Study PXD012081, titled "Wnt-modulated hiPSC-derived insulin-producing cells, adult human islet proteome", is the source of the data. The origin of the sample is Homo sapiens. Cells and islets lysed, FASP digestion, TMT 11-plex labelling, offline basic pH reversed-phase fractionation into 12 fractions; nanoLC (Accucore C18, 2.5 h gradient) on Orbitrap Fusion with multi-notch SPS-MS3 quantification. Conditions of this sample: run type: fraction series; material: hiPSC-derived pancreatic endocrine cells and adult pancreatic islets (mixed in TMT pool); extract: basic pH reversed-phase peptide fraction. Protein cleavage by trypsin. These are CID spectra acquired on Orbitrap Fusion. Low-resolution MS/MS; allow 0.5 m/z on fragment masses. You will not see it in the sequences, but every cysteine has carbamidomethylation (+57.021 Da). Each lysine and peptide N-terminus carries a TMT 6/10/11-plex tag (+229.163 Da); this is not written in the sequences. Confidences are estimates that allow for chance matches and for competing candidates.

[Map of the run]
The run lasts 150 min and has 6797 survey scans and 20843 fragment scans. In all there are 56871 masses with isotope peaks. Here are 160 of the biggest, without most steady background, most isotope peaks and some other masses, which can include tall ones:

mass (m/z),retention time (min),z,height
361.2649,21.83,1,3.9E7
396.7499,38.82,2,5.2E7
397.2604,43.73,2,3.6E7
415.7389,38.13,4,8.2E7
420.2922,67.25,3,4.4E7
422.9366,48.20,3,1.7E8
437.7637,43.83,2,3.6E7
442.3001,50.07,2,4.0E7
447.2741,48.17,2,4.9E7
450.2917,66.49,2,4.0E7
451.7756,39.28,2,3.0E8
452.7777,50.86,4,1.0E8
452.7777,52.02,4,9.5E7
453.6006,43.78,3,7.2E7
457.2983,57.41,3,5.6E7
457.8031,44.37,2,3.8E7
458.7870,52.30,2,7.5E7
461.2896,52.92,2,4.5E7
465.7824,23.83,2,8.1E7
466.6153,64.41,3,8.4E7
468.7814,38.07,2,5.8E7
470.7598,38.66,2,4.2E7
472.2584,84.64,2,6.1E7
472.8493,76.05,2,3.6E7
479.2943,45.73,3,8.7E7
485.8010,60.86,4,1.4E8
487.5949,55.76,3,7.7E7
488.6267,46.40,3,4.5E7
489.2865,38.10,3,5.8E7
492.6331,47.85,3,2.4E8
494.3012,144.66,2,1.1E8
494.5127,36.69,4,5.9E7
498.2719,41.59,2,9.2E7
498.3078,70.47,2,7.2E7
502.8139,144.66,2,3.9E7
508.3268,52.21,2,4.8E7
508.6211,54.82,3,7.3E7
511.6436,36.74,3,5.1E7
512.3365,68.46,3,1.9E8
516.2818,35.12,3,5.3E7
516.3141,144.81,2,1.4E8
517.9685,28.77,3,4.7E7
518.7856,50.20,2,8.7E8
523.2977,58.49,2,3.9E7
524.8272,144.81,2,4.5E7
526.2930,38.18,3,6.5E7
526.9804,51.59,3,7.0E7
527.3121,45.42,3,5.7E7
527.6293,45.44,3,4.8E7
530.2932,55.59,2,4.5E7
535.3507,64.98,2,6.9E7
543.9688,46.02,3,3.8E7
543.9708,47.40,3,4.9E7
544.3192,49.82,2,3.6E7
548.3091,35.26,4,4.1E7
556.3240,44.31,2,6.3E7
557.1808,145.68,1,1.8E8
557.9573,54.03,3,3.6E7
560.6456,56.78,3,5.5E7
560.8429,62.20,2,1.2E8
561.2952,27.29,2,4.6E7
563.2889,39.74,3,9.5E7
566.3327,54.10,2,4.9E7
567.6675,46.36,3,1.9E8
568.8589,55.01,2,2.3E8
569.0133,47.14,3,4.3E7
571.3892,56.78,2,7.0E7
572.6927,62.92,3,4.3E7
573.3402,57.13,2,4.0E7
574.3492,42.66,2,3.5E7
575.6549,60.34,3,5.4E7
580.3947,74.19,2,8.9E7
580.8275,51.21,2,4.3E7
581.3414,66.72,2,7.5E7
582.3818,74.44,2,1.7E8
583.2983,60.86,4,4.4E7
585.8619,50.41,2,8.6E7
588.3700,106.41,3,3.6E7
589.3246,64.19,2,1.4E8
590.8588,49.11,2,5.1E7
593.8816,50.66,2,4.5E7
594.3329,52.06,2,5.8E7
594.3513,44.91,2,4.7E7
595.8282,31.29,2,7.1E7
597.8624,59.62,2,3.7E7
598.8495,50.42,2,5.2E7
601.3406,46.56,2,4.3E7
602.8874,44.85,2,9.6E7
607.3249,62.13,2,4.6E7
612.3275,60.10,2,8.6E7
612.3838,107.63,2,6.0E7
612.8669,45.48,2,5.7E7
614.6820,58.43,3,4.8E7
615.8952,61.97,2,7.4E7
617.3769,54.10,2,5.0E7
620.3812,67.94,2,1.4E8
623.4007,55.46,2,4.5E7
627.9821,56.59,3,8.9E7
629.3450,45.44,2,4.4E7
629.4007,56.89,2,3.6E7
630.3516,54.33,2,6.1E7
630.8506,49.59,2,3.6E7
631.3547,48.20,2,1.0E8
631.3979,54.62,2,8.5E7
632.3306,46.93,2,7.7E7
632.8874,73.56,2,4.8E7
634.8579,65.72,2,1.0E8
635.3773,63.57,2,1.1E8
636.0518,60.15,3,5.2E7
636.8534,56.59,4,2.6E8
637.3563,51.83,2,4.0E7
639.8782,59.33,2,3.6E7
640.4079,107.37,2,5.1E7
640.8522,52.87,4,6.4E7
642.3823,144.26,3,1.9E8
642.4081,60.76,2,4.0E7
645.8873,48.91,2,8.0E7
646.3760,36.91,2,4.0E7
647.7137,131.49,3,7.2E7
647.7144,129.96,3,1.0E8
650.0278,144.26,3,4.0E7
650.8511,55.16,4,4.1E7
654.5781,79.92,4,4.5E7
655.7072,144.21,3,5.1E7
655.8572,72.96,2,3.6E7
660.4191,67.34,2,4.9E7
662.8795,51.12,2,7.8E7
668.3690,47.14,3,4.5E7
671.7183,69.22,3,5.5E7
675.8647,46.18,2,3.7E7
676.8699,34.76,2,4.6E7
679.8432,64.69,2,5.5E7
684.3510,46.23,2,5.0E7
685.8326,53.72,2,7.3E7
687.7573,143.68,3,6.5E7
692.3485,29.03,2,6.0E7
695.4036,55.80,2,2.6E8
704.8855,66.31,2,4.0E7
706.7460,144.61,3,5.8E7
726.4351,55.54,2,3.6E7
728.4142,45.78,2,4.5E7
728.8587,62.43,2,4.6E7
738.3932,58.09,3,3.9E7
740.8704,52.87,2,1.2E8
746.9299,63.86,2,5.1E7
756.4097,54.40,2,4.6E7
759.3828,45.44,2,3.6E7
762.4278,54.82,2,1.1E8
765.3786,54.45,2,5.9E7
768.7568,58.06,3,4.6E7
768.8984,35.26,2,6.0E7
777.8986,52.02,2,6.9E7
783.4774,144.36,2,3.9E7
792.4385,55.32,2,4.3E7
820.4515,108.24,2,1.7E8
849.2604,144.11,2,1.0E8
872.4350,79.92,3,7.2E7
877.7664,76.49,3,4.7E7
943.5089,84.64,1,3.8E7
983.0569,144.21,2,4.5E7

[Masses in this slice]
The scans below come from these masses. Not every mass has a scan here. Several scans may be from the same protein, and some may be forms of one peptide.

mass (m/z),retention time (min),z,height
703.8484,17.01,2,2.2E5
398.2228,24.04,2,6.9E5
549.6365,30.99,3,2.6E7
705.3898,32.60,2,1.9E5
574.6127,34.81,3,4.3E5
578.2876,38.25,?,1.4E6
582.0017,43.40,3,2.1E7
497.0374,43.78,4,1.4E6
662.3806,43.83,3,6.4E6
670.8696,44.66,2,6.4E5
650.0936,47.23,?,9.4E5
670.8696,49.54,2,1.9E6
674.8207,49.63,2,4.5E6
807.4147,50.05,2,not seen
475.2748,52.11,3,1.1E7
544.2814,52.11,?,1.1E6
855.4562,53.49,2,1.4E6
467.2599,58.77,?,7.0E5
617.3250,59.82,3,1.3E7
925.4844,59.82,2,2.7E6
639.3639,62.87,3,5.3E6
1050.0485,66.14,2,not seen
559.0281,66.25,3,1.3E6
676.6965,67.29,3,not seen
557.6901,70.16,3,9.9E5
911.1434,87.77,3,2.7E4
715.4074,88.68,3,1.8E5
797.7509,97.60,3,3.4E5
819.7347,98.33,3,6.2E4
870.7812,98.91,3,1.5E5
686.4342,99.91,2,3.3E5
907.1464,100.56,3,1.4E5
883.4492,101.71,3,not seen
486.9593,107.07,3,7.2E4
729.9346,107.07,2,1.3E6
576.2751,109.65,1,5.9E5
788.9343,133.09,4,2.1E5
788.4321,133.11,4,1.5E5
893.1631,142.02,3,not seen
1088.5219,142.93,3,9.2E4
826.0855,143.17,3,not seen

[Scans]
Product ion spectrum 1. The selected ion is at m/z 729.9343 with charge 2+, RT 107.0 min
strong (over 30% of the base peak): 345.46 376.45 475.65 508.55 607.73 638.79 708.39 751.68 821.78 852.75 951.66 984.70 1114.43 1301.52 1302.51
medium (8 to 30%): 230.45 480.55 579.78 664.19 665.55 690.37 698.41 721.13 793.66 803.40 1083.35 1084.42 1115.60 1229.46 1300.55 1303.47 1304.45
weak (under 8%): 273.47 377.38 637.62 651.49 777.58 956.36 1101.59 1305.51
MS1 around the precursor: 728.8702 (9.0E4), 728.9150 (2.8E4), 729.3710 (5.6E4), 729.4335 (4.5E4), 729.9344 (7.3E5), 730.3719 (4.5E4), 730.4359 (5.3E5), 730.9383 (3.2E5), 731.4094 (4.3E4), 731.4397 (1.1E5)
Peaks accounted for: y1 +K = 376.45, y2 +V = 475.65, y3 +Y = 638.79, y4 +L = 751.68, y5 +T = 852.75, y6 +V = 951.66, b1 +D = 345.46, b2 +Y = 508.55, b3 +V = 607.73, b4 +T = 708.39, b5 +L = 821.78, b6 +Y = 984.70, b4-H2O = 690.37, a2 = 480.55, a5 = 793.66, parent-H2O++ = 721.13, y1 isotope = 377.38
First choice: DYVTLYVK (prob. 99%)

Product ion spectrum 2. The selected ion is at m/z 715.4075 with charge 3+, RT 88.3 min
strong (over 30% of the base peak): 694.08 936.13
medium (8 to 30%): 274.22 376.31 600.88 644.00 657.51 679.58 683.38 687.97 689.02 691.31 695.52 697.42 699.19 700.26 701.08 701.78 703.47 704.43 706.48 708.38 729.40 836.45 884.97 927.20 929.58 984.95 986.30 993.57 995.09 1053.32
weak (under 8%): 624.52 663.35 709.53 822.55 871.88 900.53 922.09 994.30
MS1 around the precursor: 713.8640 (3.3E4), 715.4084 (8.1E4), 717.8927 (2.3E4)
Peaks accounted for: y2 +VR = 274.22, y9++ = 644.00, y10++ +E = 708.38, y12++ +LD = 822.55, y13++ +R = 900.53, y13+++ = 600.88, b4 = 729.40, b10++ = 836.45, b11++ +A = 871.88, b12++ +E = 936.13, b12+++ = 624.52, y6-H2O = 683.38, b12-H2O++ = 927.20
First choice: DRLDEVKEQVAEVR (prob. 99%)

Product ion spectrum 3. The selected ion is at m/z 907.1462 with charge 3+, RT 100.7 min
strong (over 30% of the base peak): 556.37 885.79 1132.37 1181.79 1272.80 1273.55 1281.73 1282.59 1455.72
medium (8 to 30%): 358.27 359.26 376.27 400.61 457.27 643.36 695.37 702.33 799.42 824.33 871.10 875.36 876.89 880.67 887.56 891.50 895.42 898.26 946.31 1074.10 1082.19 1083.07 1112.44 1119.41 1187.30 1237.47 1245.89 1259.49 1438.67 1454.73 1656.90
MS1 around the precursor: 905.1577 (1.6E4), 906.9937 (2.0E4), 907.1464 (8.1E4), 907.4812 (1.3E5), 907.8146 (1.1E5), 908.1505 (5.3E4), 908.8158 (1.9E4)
Peaks accounted for: y6 = 799.42, y19++ = 1132.37, y20++ +V = 1181.79, b1 +Q = 358.27, b2 +V = 457.27, b3 +V = 556.37, b4 +S = 643.36, b7 +SSE = 946.31, b20++ = 1273.55, b11++ or a5 = 702.33, y14++ or b14-H2O++ = 887.56
First choice: QVVSSSEQLQSCQTEIIELRR (prob. 90%)

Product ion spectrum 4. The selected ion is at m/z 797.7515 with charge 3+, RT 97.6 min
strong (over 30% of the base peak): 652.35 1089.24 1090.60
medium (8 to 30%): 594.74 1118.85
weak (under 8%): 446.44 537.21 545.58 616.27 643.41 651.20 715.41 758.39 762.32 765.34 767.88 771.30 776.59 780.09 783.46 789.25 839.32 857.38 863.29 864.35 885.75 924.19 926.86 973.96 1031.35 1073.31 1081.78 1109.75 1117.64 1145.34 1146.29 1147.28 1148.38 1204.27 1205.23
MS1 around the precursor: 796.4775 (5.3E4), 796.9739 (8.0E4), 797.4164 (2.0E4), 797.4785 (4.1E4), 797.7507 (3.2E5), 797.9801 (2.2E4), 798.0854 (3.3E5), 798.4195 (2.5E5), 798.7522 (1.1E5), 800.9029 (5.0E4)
Peaks accounted for: y6 = 863.29, y8 +PE = 1089.24, y9 +D = 1204.27, b4 = 616.27, b7++ +VKD = 594.74, b8++ +D = 652.35, y6 isotope = 864.35
First choice: TDVAVKDDPELQTWCR (prob. 99%)

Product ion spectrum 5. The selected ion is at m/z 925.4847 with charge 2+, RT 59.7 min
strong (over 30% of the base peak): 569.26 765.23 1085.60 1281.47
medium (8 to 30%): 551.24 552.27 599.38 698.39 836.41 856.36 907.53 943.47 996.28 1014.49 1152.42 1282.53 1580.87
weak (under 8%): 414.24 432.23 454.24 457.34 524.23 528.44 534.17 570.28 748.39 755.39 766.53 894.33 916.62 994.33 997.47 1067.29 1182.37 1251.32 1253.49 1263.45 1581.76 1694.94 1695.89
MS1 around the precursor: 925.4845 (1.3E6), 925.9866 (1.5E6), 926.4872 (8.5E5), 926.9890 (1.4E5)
Peaks accounted for: y5 = 569.26, y7 +PV = 765.23, y8 +A = 836.41, y9 +A = 907.53, y10 +S = 994.33, y12 +GT = 1152.42, b2 +VQ = 457.34, b3 +A = 528.44, b4 +A = 599.38, b5 +V = 698.39, b6 +G = 755.39, b7 +T = 856.36, b8 +S = 943.47, b9 +A = 1014.49, b10 +A = 1085.60, b12 +PV = 1281.47, b15 +PSD = 1580.87, b16 +N = 1694.94, y5-H2O = 551.24, y5-NH3 = 552.27, y7-NH3 = 748.39, parent-H2O++ = 916.62, y5 isotope = 570.28, b12 isotope = 1282.53, b15 isotope = 1581.76, b16 isotope = 1695.89
First choice: VQAAVGTSAAPVPSDNH (prob. 99%)

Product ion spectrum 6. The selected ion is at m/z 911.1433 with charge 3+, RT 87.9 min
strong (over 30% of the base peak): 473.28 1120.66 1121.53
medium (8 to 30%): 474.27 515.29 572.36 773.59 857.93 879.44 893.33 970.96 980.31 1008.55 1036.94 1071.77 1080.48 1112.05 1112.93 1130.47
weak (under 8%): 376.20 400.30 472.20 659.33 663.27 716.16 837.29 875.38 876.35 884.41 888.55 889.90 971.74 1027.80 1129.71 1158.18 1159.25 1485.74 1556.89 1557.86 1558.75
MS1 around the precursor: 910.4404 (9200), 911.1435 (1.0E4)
Peaks accounted for: y1 +K = 376.20, y2 +P = 473.28, y3 +V = 572.36, y4 +S = 659.33, b2 +VA = 400.30, b3 +D = 515.29, b7 = 837.29, b14 = 1485.74, b15 +A = 1556.89, b19++ = 980.31, b20++ +G = 1008.55, b21++ +G = 1036.94, b22++ +S = 1080.48, b23++ +V = 1130.47, b19-H2O++ = 970.96, b22-H2O++ = 1071.77, b23-H2O++ = 1121.53, y6 or y14-NH3++ = 773.59, y2 isotope = 474.27
First choice: VADPGPASTGSNTTASDSLGGSVPK (prob. 90%)

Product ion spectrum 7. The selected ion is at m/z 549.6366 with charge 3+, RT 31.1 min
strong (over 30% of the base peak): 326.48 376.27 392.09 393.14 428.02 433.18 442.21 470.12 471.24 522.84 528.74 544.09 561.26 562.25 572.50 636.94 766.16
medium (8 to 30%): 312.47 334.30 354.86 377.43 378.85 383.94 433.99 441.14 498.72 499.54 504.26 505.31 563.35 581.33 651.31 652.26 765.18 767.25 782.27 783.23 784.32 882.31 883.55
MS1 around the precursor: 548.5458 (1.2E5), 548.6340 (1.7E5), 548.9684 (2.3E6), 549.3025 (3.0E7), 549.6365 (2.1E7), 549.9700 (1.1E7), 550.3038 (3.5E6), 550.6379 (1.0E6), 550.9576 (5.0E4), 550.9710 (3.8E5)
Peaks accounted for: y1 +K = 376.27, y6++ = 498.72, b5++ = 441.14
First choice: FM(ox)QEVYLDK (prob. 45%)

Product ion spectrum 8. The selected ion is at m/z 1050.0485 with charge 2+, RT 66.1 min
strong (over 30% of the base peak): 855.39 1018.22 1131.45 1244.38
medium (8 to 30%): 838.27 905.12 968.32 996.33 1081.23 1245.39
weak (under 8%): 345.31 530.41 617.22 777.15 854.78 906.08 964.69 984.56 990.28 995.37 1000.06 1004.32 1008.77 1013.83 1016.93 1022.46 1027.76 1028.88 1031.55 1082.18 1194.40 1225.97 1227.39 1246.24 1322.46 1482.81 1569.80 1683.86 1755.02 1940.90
Peaks accounted for: y7 = 855.39, y8 +I = 968.32, y9 +I = 1081.23, y10 +I = 1194.40, y11 +Q = 1322.46, y12 +C = 1482.81, y13 +S = 1569.80, b4 = 617.22, b5 +C = 777.15, b6 +Q = 905.12, b7 +I = 1018.22, b8 +I = 1131.45, b9 +I = 1244.38, y7-NH3 = 838.27, b9-NH3 = 1227.39, a7 = 990.28, b6 isotope = 906.08, y9 isotope = 1082.18, b9 isotope = 1245.39
First choice: DANSCQIIIPQNQVNR (prob. 99%)

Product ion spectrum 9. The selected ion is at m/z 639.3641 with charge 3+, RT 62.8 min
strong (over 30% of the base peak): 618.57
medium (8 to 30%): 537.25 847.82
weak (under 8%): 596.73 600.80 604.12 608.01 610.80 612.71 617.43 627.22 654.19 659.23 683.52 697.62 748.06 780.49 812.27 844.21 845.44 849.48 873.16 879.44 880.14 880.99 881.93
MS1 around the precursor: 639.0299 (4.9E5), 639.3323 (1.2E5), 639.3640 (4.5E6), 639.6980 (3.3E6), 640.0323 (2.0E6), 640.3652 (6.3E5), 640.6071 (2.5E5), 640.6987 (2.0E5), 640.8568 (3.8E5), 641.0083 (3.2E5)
Peaks accounted for: b5++ = 537.25
First choice: QLEKDFSSM(ox)K (prob. 90%)

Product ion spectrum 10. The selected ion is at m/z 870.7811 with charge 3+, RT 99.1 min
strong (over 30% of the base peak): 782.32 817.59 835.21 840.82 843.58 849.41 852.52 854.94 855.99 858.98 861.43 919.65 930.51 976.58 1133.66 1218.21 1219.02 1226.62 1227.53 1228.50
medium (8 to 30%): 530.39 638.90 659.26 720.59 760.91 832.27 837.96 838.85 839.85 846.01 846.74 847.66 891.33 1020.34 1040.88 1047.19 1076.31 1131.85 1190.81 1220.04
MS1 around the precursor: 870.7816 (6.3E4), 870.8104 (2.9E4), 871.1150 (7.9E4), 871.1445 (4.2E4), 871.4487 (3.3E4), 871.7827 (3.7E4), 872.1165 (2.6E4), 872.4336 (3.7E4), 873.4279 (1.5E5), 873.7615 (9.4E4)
Peaks accounted for: y5 = 891.33, y6 +E = 1020.34, y7 +L = 1133.66, y11++ = 840.82, y14++ +SAL = 976.58, y15++ +E = 1040.88, b3 +TQA = 530.39, b4 +E = 659.26, b6 +SA = 817.59, b7 +L = 930.51, y10++ or y17+++ = 760.91
First choice: TQAESALCQMQLETEKER (prob. 99%)

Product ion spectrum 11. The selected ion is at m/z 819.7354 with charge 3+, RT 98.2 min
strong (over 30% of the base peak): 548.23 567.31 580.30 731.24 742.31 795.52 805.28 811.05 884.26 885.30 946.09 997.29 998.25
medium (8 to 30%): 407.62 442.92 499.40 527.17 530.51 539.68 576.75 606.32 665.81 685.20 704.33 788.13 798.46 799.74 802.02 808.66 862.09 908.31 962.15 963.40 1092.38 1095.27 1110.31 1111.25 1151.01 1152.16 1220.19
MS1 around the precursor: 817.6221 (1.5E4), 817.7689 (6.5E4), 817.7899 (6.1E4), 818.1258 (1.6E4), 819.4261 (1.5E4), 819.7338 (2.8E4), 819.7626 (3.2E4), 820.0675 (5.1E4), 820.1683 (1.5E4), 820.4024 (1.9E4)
Peaks accounted for: y4 = 567.31, y5 +H = 704.33, y7 +EE = 962.15, y11++ = 731.24, b3 +EYY = 685.20, b5 +QA = 884.26, b6 +L = 997.29, b7 +L = 1110.31, b13++ = 946.09, b7-H2O = 1092.38, b5 isotope = 885.30, b6 isotope = 998.25, b7 isotope = 1111.25
First choice: EYYQALLQEQEEHYQTR (prob. 90%)

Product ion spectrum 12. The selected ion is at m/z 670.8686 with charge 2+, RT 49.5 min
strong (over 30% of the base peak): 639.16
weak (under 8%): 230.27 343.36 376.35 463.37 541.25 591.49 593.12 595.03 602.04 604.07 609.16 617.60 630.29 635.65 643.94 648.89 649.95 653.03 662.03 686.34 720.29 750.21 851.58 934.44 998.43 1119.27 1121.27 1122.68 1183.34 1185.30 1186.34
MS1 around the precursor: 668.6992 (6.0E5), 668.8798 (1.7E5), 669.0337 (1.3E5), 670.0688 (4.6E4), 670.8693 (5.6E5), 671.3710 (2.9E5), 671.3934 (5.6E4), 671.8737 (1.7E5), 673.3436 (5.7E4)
Peaks accounted for: y1 +K = 376.35, y2 +S = 463.37, y3 +Q = 591.49, y5 +ME = 851.58, parent-H2O++ = 662.03
First choice: LM(ox)MEQSK (prob. 75%); LMM(ox)EQSK (prob. 15%)
Positional isomers that this scan does not fully resolve.

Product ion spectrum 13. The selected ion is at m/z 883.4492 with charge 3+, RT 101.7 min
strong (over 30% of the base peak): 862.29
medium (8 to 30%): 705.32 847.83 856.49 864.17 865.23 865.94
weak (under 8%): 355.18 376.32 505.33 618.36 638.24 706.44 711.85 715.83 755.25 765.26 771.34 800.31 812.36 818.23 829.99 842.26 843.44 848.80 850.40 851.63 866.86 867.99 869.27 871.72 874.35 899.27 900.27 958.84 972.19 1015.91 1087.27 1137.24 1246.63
Peaks accounted for: y1 +K = 376.32, y2 +E = 505.33, y3 +L = 618.36, y4 +S = 705.32, y5 +H = 842.26, y6 +G = 899.27, y11++ = 715.83, b4 = 765.26, b5 +V = 864.17, b16++ = 1015.91, y4 isotope = 706.44, y5 isotope = 843.44, y6 isotope = 900.27
First choice: CM(ox)VEVPQELETSTGHSLEK (prob. 99%)

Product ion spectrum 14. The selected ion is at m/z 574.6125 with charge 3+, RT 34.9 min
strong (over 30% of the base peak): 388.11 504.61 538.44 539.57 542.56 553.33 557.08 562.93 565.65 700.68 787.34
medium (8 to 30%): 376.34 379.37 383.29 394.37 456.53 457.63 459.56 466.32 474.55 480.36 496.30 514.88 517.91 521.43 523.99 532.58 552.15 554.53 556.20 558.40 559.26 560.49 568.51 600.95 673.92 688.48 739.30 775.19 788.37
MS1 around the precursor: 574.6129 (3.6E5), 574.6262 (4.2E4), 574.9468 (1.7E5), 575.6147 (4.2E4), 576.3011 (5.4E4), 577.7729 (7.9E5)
Peaks accounted for: y3 +HAR = 383.29, y4 +L = 496.30, y5 +G = 553.33, y6 +F = 700.68, y7 +S = 787.34, y7++ = 394.37, y8++ +C = 474.55, y9++ +S = 517.91, b4 = 688.48, y7 isotope = 788.37
First choice: TQDNSCSFGLHAR (prob. 99%)

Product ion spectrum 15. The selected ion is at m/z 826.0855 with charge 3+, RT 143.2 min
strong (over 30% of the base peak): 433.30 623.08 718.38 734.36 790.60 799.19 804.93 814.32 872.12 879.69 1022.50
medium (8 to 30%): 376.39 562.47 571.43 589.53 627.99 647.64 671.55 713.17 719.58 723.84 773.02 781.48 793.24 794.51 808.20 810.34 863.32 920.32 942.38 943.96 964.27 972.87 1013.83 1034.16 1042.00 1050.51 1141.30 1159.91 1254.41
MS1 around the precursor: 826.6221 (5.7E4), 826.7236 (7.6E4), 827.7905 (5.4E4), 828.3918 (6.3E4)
Peaks accounted for: y1 +K = 376.39, y2 +G = 433.30, y5 +SDV = 734.36, y6 +W = 920.32, y11++ = 718.38, b9 = 1141.30, b9++ = 571.43, b10 +L = 1254.41, b10++ = 627.99, b11++ +S = 671.55, b14++ +TNW = 872.12, b16++ +SD = 972.87, b17++ +V = 1022.50, b18-H2O++ = 1042.00
First choice: SFM(ox)ESGGTVLSTNWSDVGK (prob. 99%)

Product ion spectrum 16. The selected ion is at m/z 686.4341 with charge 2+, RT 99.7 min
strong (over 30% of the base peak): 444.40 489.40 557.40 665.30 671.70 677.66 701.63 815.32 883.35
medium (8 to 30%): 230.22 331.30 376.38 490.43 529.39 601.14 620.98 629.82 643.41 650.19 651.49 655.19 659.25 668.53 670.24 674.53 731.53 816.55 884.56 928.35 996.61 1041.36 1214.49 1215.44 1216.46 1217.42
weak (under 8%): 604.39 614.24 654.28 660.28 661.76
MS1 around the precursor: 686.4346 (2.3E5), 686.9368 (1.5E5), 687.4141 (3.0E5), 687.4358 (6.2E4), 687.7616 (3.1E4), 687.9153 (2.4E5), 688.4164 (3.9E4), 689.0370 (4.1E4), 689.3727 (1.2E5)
Peaks accounted for: y1 +K = 376.38, y2 +I = 489.40, y3 +D = 604.39, y4 +P = 701.63, y5 +N = 815.32, y6 +I = 928.35, b1 +T = 331.30, b2 +L = 444.40, b3 +I = 557.40, b4 +N = 671.70, b6 +PD = 883.35, b7 +I = 996.61, b4-NH3 = 654.28, a3 = 529.39, parent-H2O++ = 677.66, y2 isotope = 490.43
First choice: TLINPDIK (prob. 99%)

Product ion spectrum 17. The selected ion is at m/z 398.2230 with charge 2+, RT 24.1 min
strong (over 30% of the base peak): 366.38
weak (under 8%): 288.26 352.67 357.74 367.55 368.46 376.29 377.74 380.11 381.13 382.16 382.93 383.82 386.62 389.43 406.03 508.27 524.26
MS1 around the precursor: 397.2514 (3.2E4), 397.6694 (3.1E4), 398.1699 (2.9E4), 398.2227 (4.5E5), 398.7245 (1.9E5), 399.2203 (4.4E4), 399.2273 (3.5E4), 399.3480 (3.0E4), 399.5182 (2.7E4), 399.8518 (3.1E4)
Peaks accounted for: no assignments
First choice: no confident match

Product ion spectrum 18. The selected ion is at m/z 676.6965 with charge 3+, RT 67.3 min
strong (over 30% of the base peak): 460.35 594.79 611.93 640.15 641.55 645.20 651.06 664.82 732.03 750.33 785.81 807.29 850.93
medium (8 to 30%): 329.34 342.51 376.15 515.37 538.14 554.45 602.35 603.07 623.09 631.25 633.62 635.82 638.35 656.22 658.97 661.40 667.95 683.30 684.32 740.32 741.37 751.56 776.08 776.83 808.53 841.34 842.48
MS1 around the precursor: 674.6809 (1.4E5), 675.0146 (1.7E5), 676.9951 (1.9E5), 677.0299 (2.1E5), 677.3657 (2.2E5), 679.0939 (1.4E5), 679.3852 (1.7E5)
Peaks accounted for: y7 = 683.30, y8 +G = 740.32, y9 +T = 841.34, y14++ = 640.15, b6 = 750.33, b7 +G = 807.29, b11++ = 594.79, b12++ +T = 645.20, b16++ = 785.81, b17++ +E = 850.93, y13-H2O++ = 602.35, b12-H2O++ = 635.82, b16-H2O++ = 776.83, y7 isotope = 684.32, y8 isotope = 741.37, y9 isotope = 842.48
First choice: GPP(ox)GPVGPP(ox)GLTGPAGEPGR (prob. 30%)

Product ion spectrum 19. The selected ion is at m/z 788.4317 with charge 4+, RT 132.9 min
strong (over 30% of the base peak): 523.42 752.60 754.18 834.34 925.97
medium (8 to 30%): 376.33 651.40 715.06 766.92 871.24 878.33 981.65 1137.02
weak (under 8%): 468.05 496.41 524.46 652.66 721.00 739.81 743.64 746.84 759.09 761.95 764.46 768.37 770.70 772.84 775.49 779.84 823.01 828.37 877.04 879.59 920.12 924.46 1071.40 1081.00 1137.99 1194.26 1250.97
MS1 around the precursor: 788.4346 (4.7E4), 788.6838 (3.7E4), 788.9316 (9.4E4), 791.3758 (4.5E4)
Peaks accounted for: y1 +K = 376.33, y2 +F = 523.42, y3 +Q = 651.40, y4 +L = 764.46, y5 +N = 878.33, y12++ = 823.01, b11++ = 754.18, b14++ +PDE = 924.46, b15++ +N = 981.65, b18++ +PTI = 1137.02, b19++ +N = 1194.26, b20++ +L = 1250.97, y2 isotope = 524.46
First choice: GTM(ox)SLQAGASKPDENPTINLQFK (prob. 99%)

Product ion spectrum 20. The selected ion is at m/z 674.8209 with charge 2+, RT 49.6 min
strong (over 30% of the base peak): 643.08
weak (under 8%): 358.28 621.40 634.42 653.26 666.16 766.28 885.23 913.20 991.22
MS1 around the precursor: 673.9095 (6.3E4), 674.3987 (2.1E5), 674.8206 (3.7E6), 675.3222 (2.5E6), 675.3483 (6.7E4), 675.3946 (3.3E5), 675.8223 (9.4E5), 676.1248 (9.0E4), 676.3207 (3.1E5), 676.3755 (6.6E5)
Peaks accounted for: b4 = 766.28
First choice: QTFCFM(ox)NR (prob. 90%)

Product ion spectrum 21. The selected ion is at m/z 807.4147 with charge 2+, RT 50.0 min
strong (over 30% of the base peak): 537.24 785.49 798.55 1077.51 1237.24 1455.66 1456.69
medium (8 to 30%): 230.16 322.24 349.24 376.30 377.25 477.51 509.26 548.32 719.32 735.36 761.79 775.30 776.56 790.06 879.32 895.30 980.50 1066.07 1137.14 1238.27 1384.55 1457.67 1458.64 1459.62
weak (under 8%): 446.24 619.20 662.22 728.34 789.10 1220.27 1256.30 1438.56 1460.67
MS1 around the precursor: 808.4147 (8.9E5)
Peaks accounted for: y1 +K = 376.30, y2 +T = 477.51, y3 +A = 548.32, y4 +N = 662.22, y5 +G = 719.32, y6 +C = 879.32, y7 +T = 980.50, y8 +P = 1077.51, y9 +C = 1237.24, y9++ = 619.20, b1 +F = 377.25, b2 +C = 537.24, b4 +PT = 735.36, b5 +C = 895.30, a1 = 349.24, a2 = 509.26, parent-H2O++ = 798.55, y9 isotope = 1238.27
First choice: FCPTCGNATK (prob. 99%)

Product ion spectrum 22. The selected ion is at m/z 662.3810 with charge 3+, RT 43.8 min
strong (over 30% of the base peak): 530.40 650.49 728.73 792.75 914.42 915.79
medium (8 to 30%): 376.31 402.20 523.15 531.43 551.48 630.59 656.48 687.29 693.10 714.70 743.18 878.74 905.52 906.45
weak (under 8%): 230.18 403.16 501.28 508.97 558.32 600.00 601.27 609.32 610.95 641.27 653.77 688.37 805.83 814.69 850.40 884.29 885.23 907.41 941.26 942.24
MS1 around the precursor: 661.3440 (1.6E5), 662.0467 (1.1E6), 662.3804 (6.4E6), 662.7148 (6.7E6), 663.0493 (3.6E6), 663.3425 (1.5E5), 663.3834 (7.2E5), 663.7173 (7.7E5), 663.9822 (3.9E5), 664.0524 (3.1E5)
Peaks accounted for: y1 +K = 376.31, y3 +PG = 530.40, y4 +A = 601.27, y7 +PEG = 884.29, y10++ +EKG = 714.70, y11++ +G = 743.18, y12++ +V = 792.75, b2 +GD = 402.20, b3 +V = 501.28, b4 +G = 558.32, b5 +E = 687.29, b7++ +KG = 551.48, b8++ +P = 600.00, b10++ +EG = 693.10, b11++ +A = 728.73, parent-H2O+++ = 656.48, b2 isotope = 403.16, y3 isotope = 531.43, b5 isotope = 688.37, y7 isotope = 885.23
First choice: GDVGEKGPEGAPGK (prob. 99%)

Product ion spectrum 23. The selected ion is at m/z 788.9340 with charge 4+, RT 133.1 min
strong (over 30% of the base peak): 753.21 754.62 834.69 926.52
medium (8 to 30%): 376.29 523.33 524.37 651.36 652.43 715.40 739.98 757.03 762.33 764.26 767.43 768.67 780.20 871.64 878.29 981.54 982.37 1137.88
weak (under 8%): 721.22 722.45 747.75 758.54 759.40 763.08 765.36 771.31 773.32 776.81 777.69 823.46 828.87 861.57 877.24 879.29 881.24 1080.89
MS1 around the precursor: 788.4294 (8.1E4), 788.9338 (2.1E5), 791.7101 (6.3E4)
Peaks accounted for: y1 +K = 376.29, y2 +F = 523.33, y3 +Q = 651.36, y4 +L = 764.26, y5 +N = 878.29, y16+++ = 739.98, b15++ = 981.54, y5-NH3 = 861.57, y4 isotope = 765.36, y5 isotope = 879.29
First choice: GTM(ox)SLQAGASKPDENPTINLQFK at M+2 (prob. 80%); GTMSLQAGASKP(ox)DENPTINLQFK at M+2 (prob. 15%)
Positional isomers that this scan does not fully resolve.

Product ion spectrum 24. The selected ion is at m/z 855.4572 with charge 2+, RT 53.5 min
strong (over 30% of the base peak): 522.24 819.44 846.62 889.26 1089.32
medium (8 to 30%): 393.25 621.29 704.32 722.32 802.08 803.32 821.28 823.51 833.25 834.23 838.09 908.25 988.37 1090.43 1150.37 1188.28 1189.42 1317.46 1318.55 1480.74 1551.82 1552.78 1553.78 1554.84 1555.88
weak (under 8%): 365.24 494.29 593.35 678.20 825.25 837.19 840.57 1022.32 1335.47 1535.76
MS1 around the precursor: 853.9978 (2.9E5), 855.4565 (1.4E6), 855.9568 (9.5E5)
Peaks accounted for: y7 = 802.08, y8 +S = 889.26, y9 +V = 988.37, y10 +T = 1089.32, y11 +V = 1188.28, y12 +E = 1317.46, b1 +Y = 393.25, b2 +E = 522.24, b3 +V = 621.29, b4 +T = 722.32, b5 +V = 821.28, b6 +S = 908.25, b7 +N = 1022.32, b8 +Q = 1150.37, b10 +GQ = 1335.47, b12 +SL = 1535.76, b4-H2O = 704.32, b5-H2O = 803.32, a1 = 365.24, a2 = 494.29, a3 = 593.35, parent-H2O++ = 846.62, y10 isotope = 1090.43
First choice: YEVTVSNQGQSLR (prob. 99%)

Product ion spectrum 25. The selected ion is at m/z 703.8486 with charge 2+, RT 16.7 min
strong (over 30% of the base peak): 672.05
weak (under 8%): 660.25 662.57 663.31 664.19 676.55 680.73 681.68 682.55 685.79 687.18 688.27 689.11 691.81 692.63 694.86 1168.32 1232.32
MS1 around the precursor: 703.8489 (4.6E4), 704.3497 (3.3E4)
Peaks accounted for: b9 = 1232.32, parent-H2O++ = 694.86
First choice: LENM(ox)NAQADR (prob. 60%)

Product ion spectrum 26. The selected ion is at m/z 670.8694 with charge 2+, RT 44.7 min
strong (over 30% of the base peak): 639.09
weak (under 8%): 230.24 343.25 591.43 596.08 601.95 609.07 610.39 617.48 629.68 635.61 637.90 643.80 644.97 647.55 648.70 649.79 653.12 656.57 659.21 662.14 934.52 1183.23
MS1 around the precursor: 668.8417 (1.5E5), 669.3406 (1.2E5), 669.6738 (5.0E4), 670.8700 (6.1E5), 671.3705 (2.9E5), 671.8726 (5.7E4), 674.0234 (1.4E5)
Peaks accounted for: parent-H2O++ = 662.14
First choice: LMM(ox)EQSK (prob. 55%); LM(ox)MEQSK (prob. 35%)
Positional isomers that this scan does not fully resolve.

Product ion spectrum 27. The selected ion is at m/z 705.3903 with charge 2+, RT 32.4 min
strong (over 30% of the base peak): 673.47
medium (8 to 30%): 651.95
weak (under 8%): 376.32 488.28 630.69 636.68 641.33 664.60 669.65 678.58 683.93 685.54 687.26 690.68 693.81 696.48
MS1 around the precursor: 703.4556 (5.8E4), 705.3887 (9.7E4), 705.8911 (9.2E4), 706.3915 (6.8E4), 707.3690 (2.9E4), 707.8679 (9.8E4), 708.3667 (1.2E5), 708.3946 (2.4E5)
Peaks accounted for: parent-H2O++ = 696.48
First choice: EEQM(ox)ASIK (prob. 90%)

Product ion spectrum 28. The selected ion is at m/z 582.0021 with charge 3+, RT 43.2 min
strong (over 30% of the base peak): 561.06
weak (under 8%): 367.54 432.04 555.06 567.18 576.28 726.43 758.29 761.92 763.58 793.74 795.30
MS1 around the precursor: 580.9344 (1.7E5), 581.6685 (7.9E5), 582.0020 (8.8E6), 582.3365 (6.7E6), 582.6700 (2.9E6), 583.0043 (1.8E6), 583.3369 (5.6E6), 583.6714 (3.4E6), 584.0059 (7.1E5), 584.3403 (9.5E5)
Peaks accounted for: y5-H2O++ = 561.06, parent-H2O+++ = 576.28
First choice: FQTM(ox)EEKK (prob. 90%)

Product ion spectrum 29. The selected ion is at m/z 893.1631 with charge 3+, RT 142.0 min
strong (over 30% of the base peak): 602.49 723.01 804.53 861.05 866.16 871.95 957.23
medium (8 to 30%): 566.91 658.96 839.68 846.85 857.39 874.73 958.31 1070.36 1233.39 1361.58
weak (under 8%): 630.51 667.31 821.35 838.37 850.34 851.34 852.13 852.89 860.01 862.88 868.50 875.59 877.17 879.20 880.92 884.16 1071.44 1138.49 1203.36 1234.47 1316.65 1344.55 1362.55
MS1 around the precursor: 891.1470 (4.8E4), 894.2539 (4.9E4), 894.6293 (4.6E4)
Peaks accounted for: y8 = 957.23, y9 +I = 1070.36, y10 +Y = 1233.39, y11 +Q = 1361.58, b7++ = 566.91, b8 +A = 1203.36, b8++ = 602.49, b9 +I = 1316.65, b9++ = 658.96, b10++ +Q = 723.01, b11++ +Y = 804.53, b12++ +I = 861.05, b17++ = 1138.49, y11-NH3 = 1344.55, y8 isotope = 958.31, y9 isotope = 1071.44, y10 isotope = 1234.47, y11 isotope = 1362.55
First choice: KVAASCGAIQYIPTELDQVR (prob. 90%)

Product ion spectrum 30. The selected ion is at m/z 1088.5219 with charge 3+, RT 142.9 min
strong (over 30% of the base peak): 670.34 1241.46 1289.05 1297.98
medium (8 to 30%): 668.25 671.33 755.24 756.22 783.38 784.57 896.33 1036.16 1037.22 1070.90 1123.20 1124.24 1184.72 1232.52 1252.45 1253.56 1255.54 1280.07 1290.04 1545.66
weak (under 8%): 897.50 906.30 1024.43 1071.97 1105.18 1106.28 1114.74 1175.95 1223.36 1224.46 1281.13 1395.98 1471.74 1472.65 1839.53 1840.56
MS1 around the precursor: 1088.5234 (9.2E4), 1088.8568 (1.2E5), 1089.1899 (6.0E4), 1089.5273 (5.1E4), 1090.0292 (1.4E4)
Peaks accounted for: y6 = 670.34, y7 +L = 783.38, y8 +L = 896.33, y9 +Q = 1024.43, y11 +NN = 1252.45, y19++ = 1070.90, y20++ +S = 1114.74, y23++ +PPS = 1255.54, b3 +CYD = 668.25, b4 +S = 755.24, b7 +PPS = 1036.16, b8 +S = 1123.20, b14++ = 906.30, b19++ = 1184.72, b20++ +L = 1241.46, b21++ +L = 1297.98, b23++ +PV = 1395.98, b26++ +DAI = 1545.66, b20-H2O++ or b20-NH3++ = 1232.52, b21-H2O++ or b21-NH3++ = 1289.05, y6 isotope = 671.33, b4 isotope = 756.22, y7 isotope = 784.57, y8 isotope = 897.50, b7 isotope = 1037.22, b8 isotope = 1124.24, y11 isotope = 1253.56
First choice: CYDSPPSSPEM(ox)NNSSINNQLLPVDAIR (prob. 90%)

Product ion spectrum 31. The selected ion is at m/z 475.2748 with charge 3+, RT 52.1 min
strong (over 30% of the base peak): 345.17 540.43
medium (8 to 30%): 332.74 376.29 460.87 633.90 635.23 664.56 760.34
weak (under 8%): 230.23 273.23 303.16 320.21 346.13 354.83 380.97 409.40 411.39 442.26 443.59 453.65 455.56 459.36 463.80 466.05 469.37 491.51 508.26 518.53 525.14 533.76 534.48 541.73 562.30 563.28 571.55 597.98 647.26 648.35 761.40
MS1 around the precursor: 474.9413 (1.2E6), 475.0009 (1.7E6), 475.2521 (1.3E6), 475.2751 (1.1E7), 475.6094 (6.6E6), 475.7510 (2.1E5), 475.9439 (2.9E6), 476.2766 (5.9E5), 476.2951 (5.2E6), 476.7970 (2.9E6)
Peaks accounted for: y1 +K = 376.29, y2 +W = 562.30, y4 +PT = 760.34, y6++ +YR = 540.43, b1 +D = 345.17, b2 +Y = 508.26, b3++ +R = 332.74, b3-NH3 = 647.26, y2 isotope = 563.28, b3-NH3 isotope = 648.35
First choice: DYRPTWK (prob. 99%)

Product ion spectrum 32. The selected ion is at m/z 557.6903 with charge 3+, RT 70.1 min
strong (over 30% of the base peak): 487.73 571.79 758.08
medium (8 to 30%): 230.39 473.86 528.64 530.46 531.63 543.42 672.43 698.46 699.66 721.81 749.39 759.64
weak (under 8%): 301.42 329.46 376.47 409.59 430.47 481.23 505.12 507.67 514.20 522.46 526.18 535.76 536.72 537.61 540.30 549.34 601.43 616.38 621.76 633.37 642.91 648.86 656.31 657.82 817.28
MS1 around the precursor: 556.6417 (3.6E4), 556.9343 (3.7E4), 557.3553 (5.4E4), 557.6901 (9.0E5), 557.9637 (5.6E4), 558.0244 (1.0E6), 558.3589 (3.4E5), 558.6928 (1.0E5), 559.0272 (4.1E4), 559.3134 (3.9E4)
Peaks accounted for: y1 +K = 376.47, y3 +PG = 530.46, y5 +PA = 698.46, y6++ +K = 528.64, y7++ +W = 621.76, b1 +V = 329.46, b2 +T = 430.47, b4++ +WK = 487.73, b6++ +PA = 571.79, y3 isotope = 531.63
First choice: VTWKPAPGK (prob. 99%)

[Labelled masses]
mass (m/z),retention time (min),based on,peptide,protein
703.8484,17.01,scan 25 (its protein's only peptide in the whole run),LENM(ox)NAQADR (uncertain),"TSPYL5, if the peptide is right (rests on one peptide)"
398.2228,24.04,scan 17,unassigned,-
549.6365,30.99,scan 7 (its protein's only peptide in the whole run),FM(ox)QEVYLDK (only a guess),"GNL3L, if the peptide is right (rests on one peptide)"
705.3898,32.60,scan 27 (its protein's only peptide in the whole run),EEQM(ox)ASIK,ING3 (rests on one peptide)
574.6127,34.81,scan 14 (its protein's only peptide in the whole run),TQDNSCSFGLHAR,ST14 (rests on one peptide)
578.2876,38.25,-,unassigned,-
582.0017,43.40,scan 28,FQTM(ox)EEKK,RPL3
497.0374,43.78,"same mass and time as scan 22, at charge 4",GDVGEKGPEGAPGK,COL2A1
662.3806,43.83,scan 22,GDVGEKGPEGAPGK,COL2A1
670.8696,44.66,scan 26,LMM(ox)EQSK (site uncertain),AKAP8L
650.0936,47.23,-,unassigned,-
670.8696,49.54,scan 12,LM(ox)MEQSK (site uncertain),AKAP8L
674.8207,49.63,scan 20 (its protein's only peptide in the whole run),QTFCFM(ox)NR,AFAP1 (rests on one peptide)
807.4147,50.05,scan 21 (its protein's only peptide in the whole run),FCPTCGNATK,NUDT12 (rests on one peptide)
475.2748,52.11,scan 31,DYRPTWK,MAN2B1
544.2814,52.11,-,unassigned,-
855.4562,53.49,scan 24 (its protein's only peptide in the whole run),YEVTVSNQGQSLR,ITGA7 (rests on one peptide)
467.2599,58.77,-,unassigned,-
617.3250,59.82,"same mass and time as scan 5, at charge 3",VQAAVGTSAAPVPSDNH,APOE
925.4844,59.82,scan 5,VQAAVGTSAAPVPSDNH,APOE
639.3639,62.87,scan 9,QLEKDFSSM(ox)K,RPL3
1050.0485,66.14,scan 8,DANSCQIIIPQNQVNR,GDI2 (or a close relative)
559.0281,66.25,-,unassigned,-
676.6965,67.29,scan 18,GPP(ox)GPVGPP(ox)GLTGPAGEPGR (only a guess),"COL2A1, if the peptide is right"
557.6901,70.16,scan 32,VTWKPAPGK,COL12A1
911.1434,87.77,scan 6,VADPGPASTGSNTTASDSLGGSVPK,RREB1
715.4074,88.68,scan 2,DRLDEVKEQVAEVR,APOE
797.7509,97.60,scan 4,TDVAVKDDPELQTWCR,ALOX15
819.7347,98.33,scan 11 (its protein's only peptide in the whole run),EYYQALLQEQEEHYQTR,CSGALNACT2 (rests on one peptide)
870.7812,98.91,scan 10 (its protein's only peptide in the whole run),TQAESALCQMQLETEKER,CEP250 (rests on one peptide)
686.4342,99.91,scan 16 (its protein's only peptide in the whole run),TLINPDIK,CLK1 (rests on one peptide)
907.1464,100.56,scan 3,QVVSSSEQLQSCQTEIIELRR,-
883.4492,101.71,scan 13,CM(ox)VEVPQELETSTGHSLEK,LRRFIP1
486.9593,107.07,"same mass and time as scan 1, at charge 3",DYVTLYVK,MANBA
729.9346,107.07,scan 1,DYVTLYVK,MANBA
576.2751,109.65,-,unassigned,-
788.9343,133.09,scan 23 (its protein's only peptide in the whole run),GTM(ox)SLQAGASKPDENPTINLQFK at M+2 (site uncertain),AP3M2 (rests on one peptide)
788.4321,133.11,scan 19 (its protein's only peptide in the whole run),GTM(ox)SLQAGASKPDENPTINLQFK,AP3M2 (rests on one peptide)
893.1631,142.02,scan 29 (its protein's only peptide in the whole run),KVAASCGAIQYIPTELDQVR,EIF3M (rests on one peptide)
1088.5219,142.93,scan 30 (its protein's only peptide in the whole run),CYDSPPSSPEM(ox)NNSSINNQLLPVDAIR,PALS2 (rests on one peptide)
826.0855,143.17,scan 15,SFM(ox)ESGGTVLSTNWSDVGK,SUGT1

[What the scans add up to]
- Scans 2 and 5: 2 peptides of Apolipoprotein E (APOE, P02649). These scans cover residues 245-258 and 301-317 of its 317 residues.
- Scans 9 and 28: 2 peptides of Large ribosomal subunit protein uL3 (RPL3, P39023). These scans cover residues 145-154 and 379-386 of its 403 residues.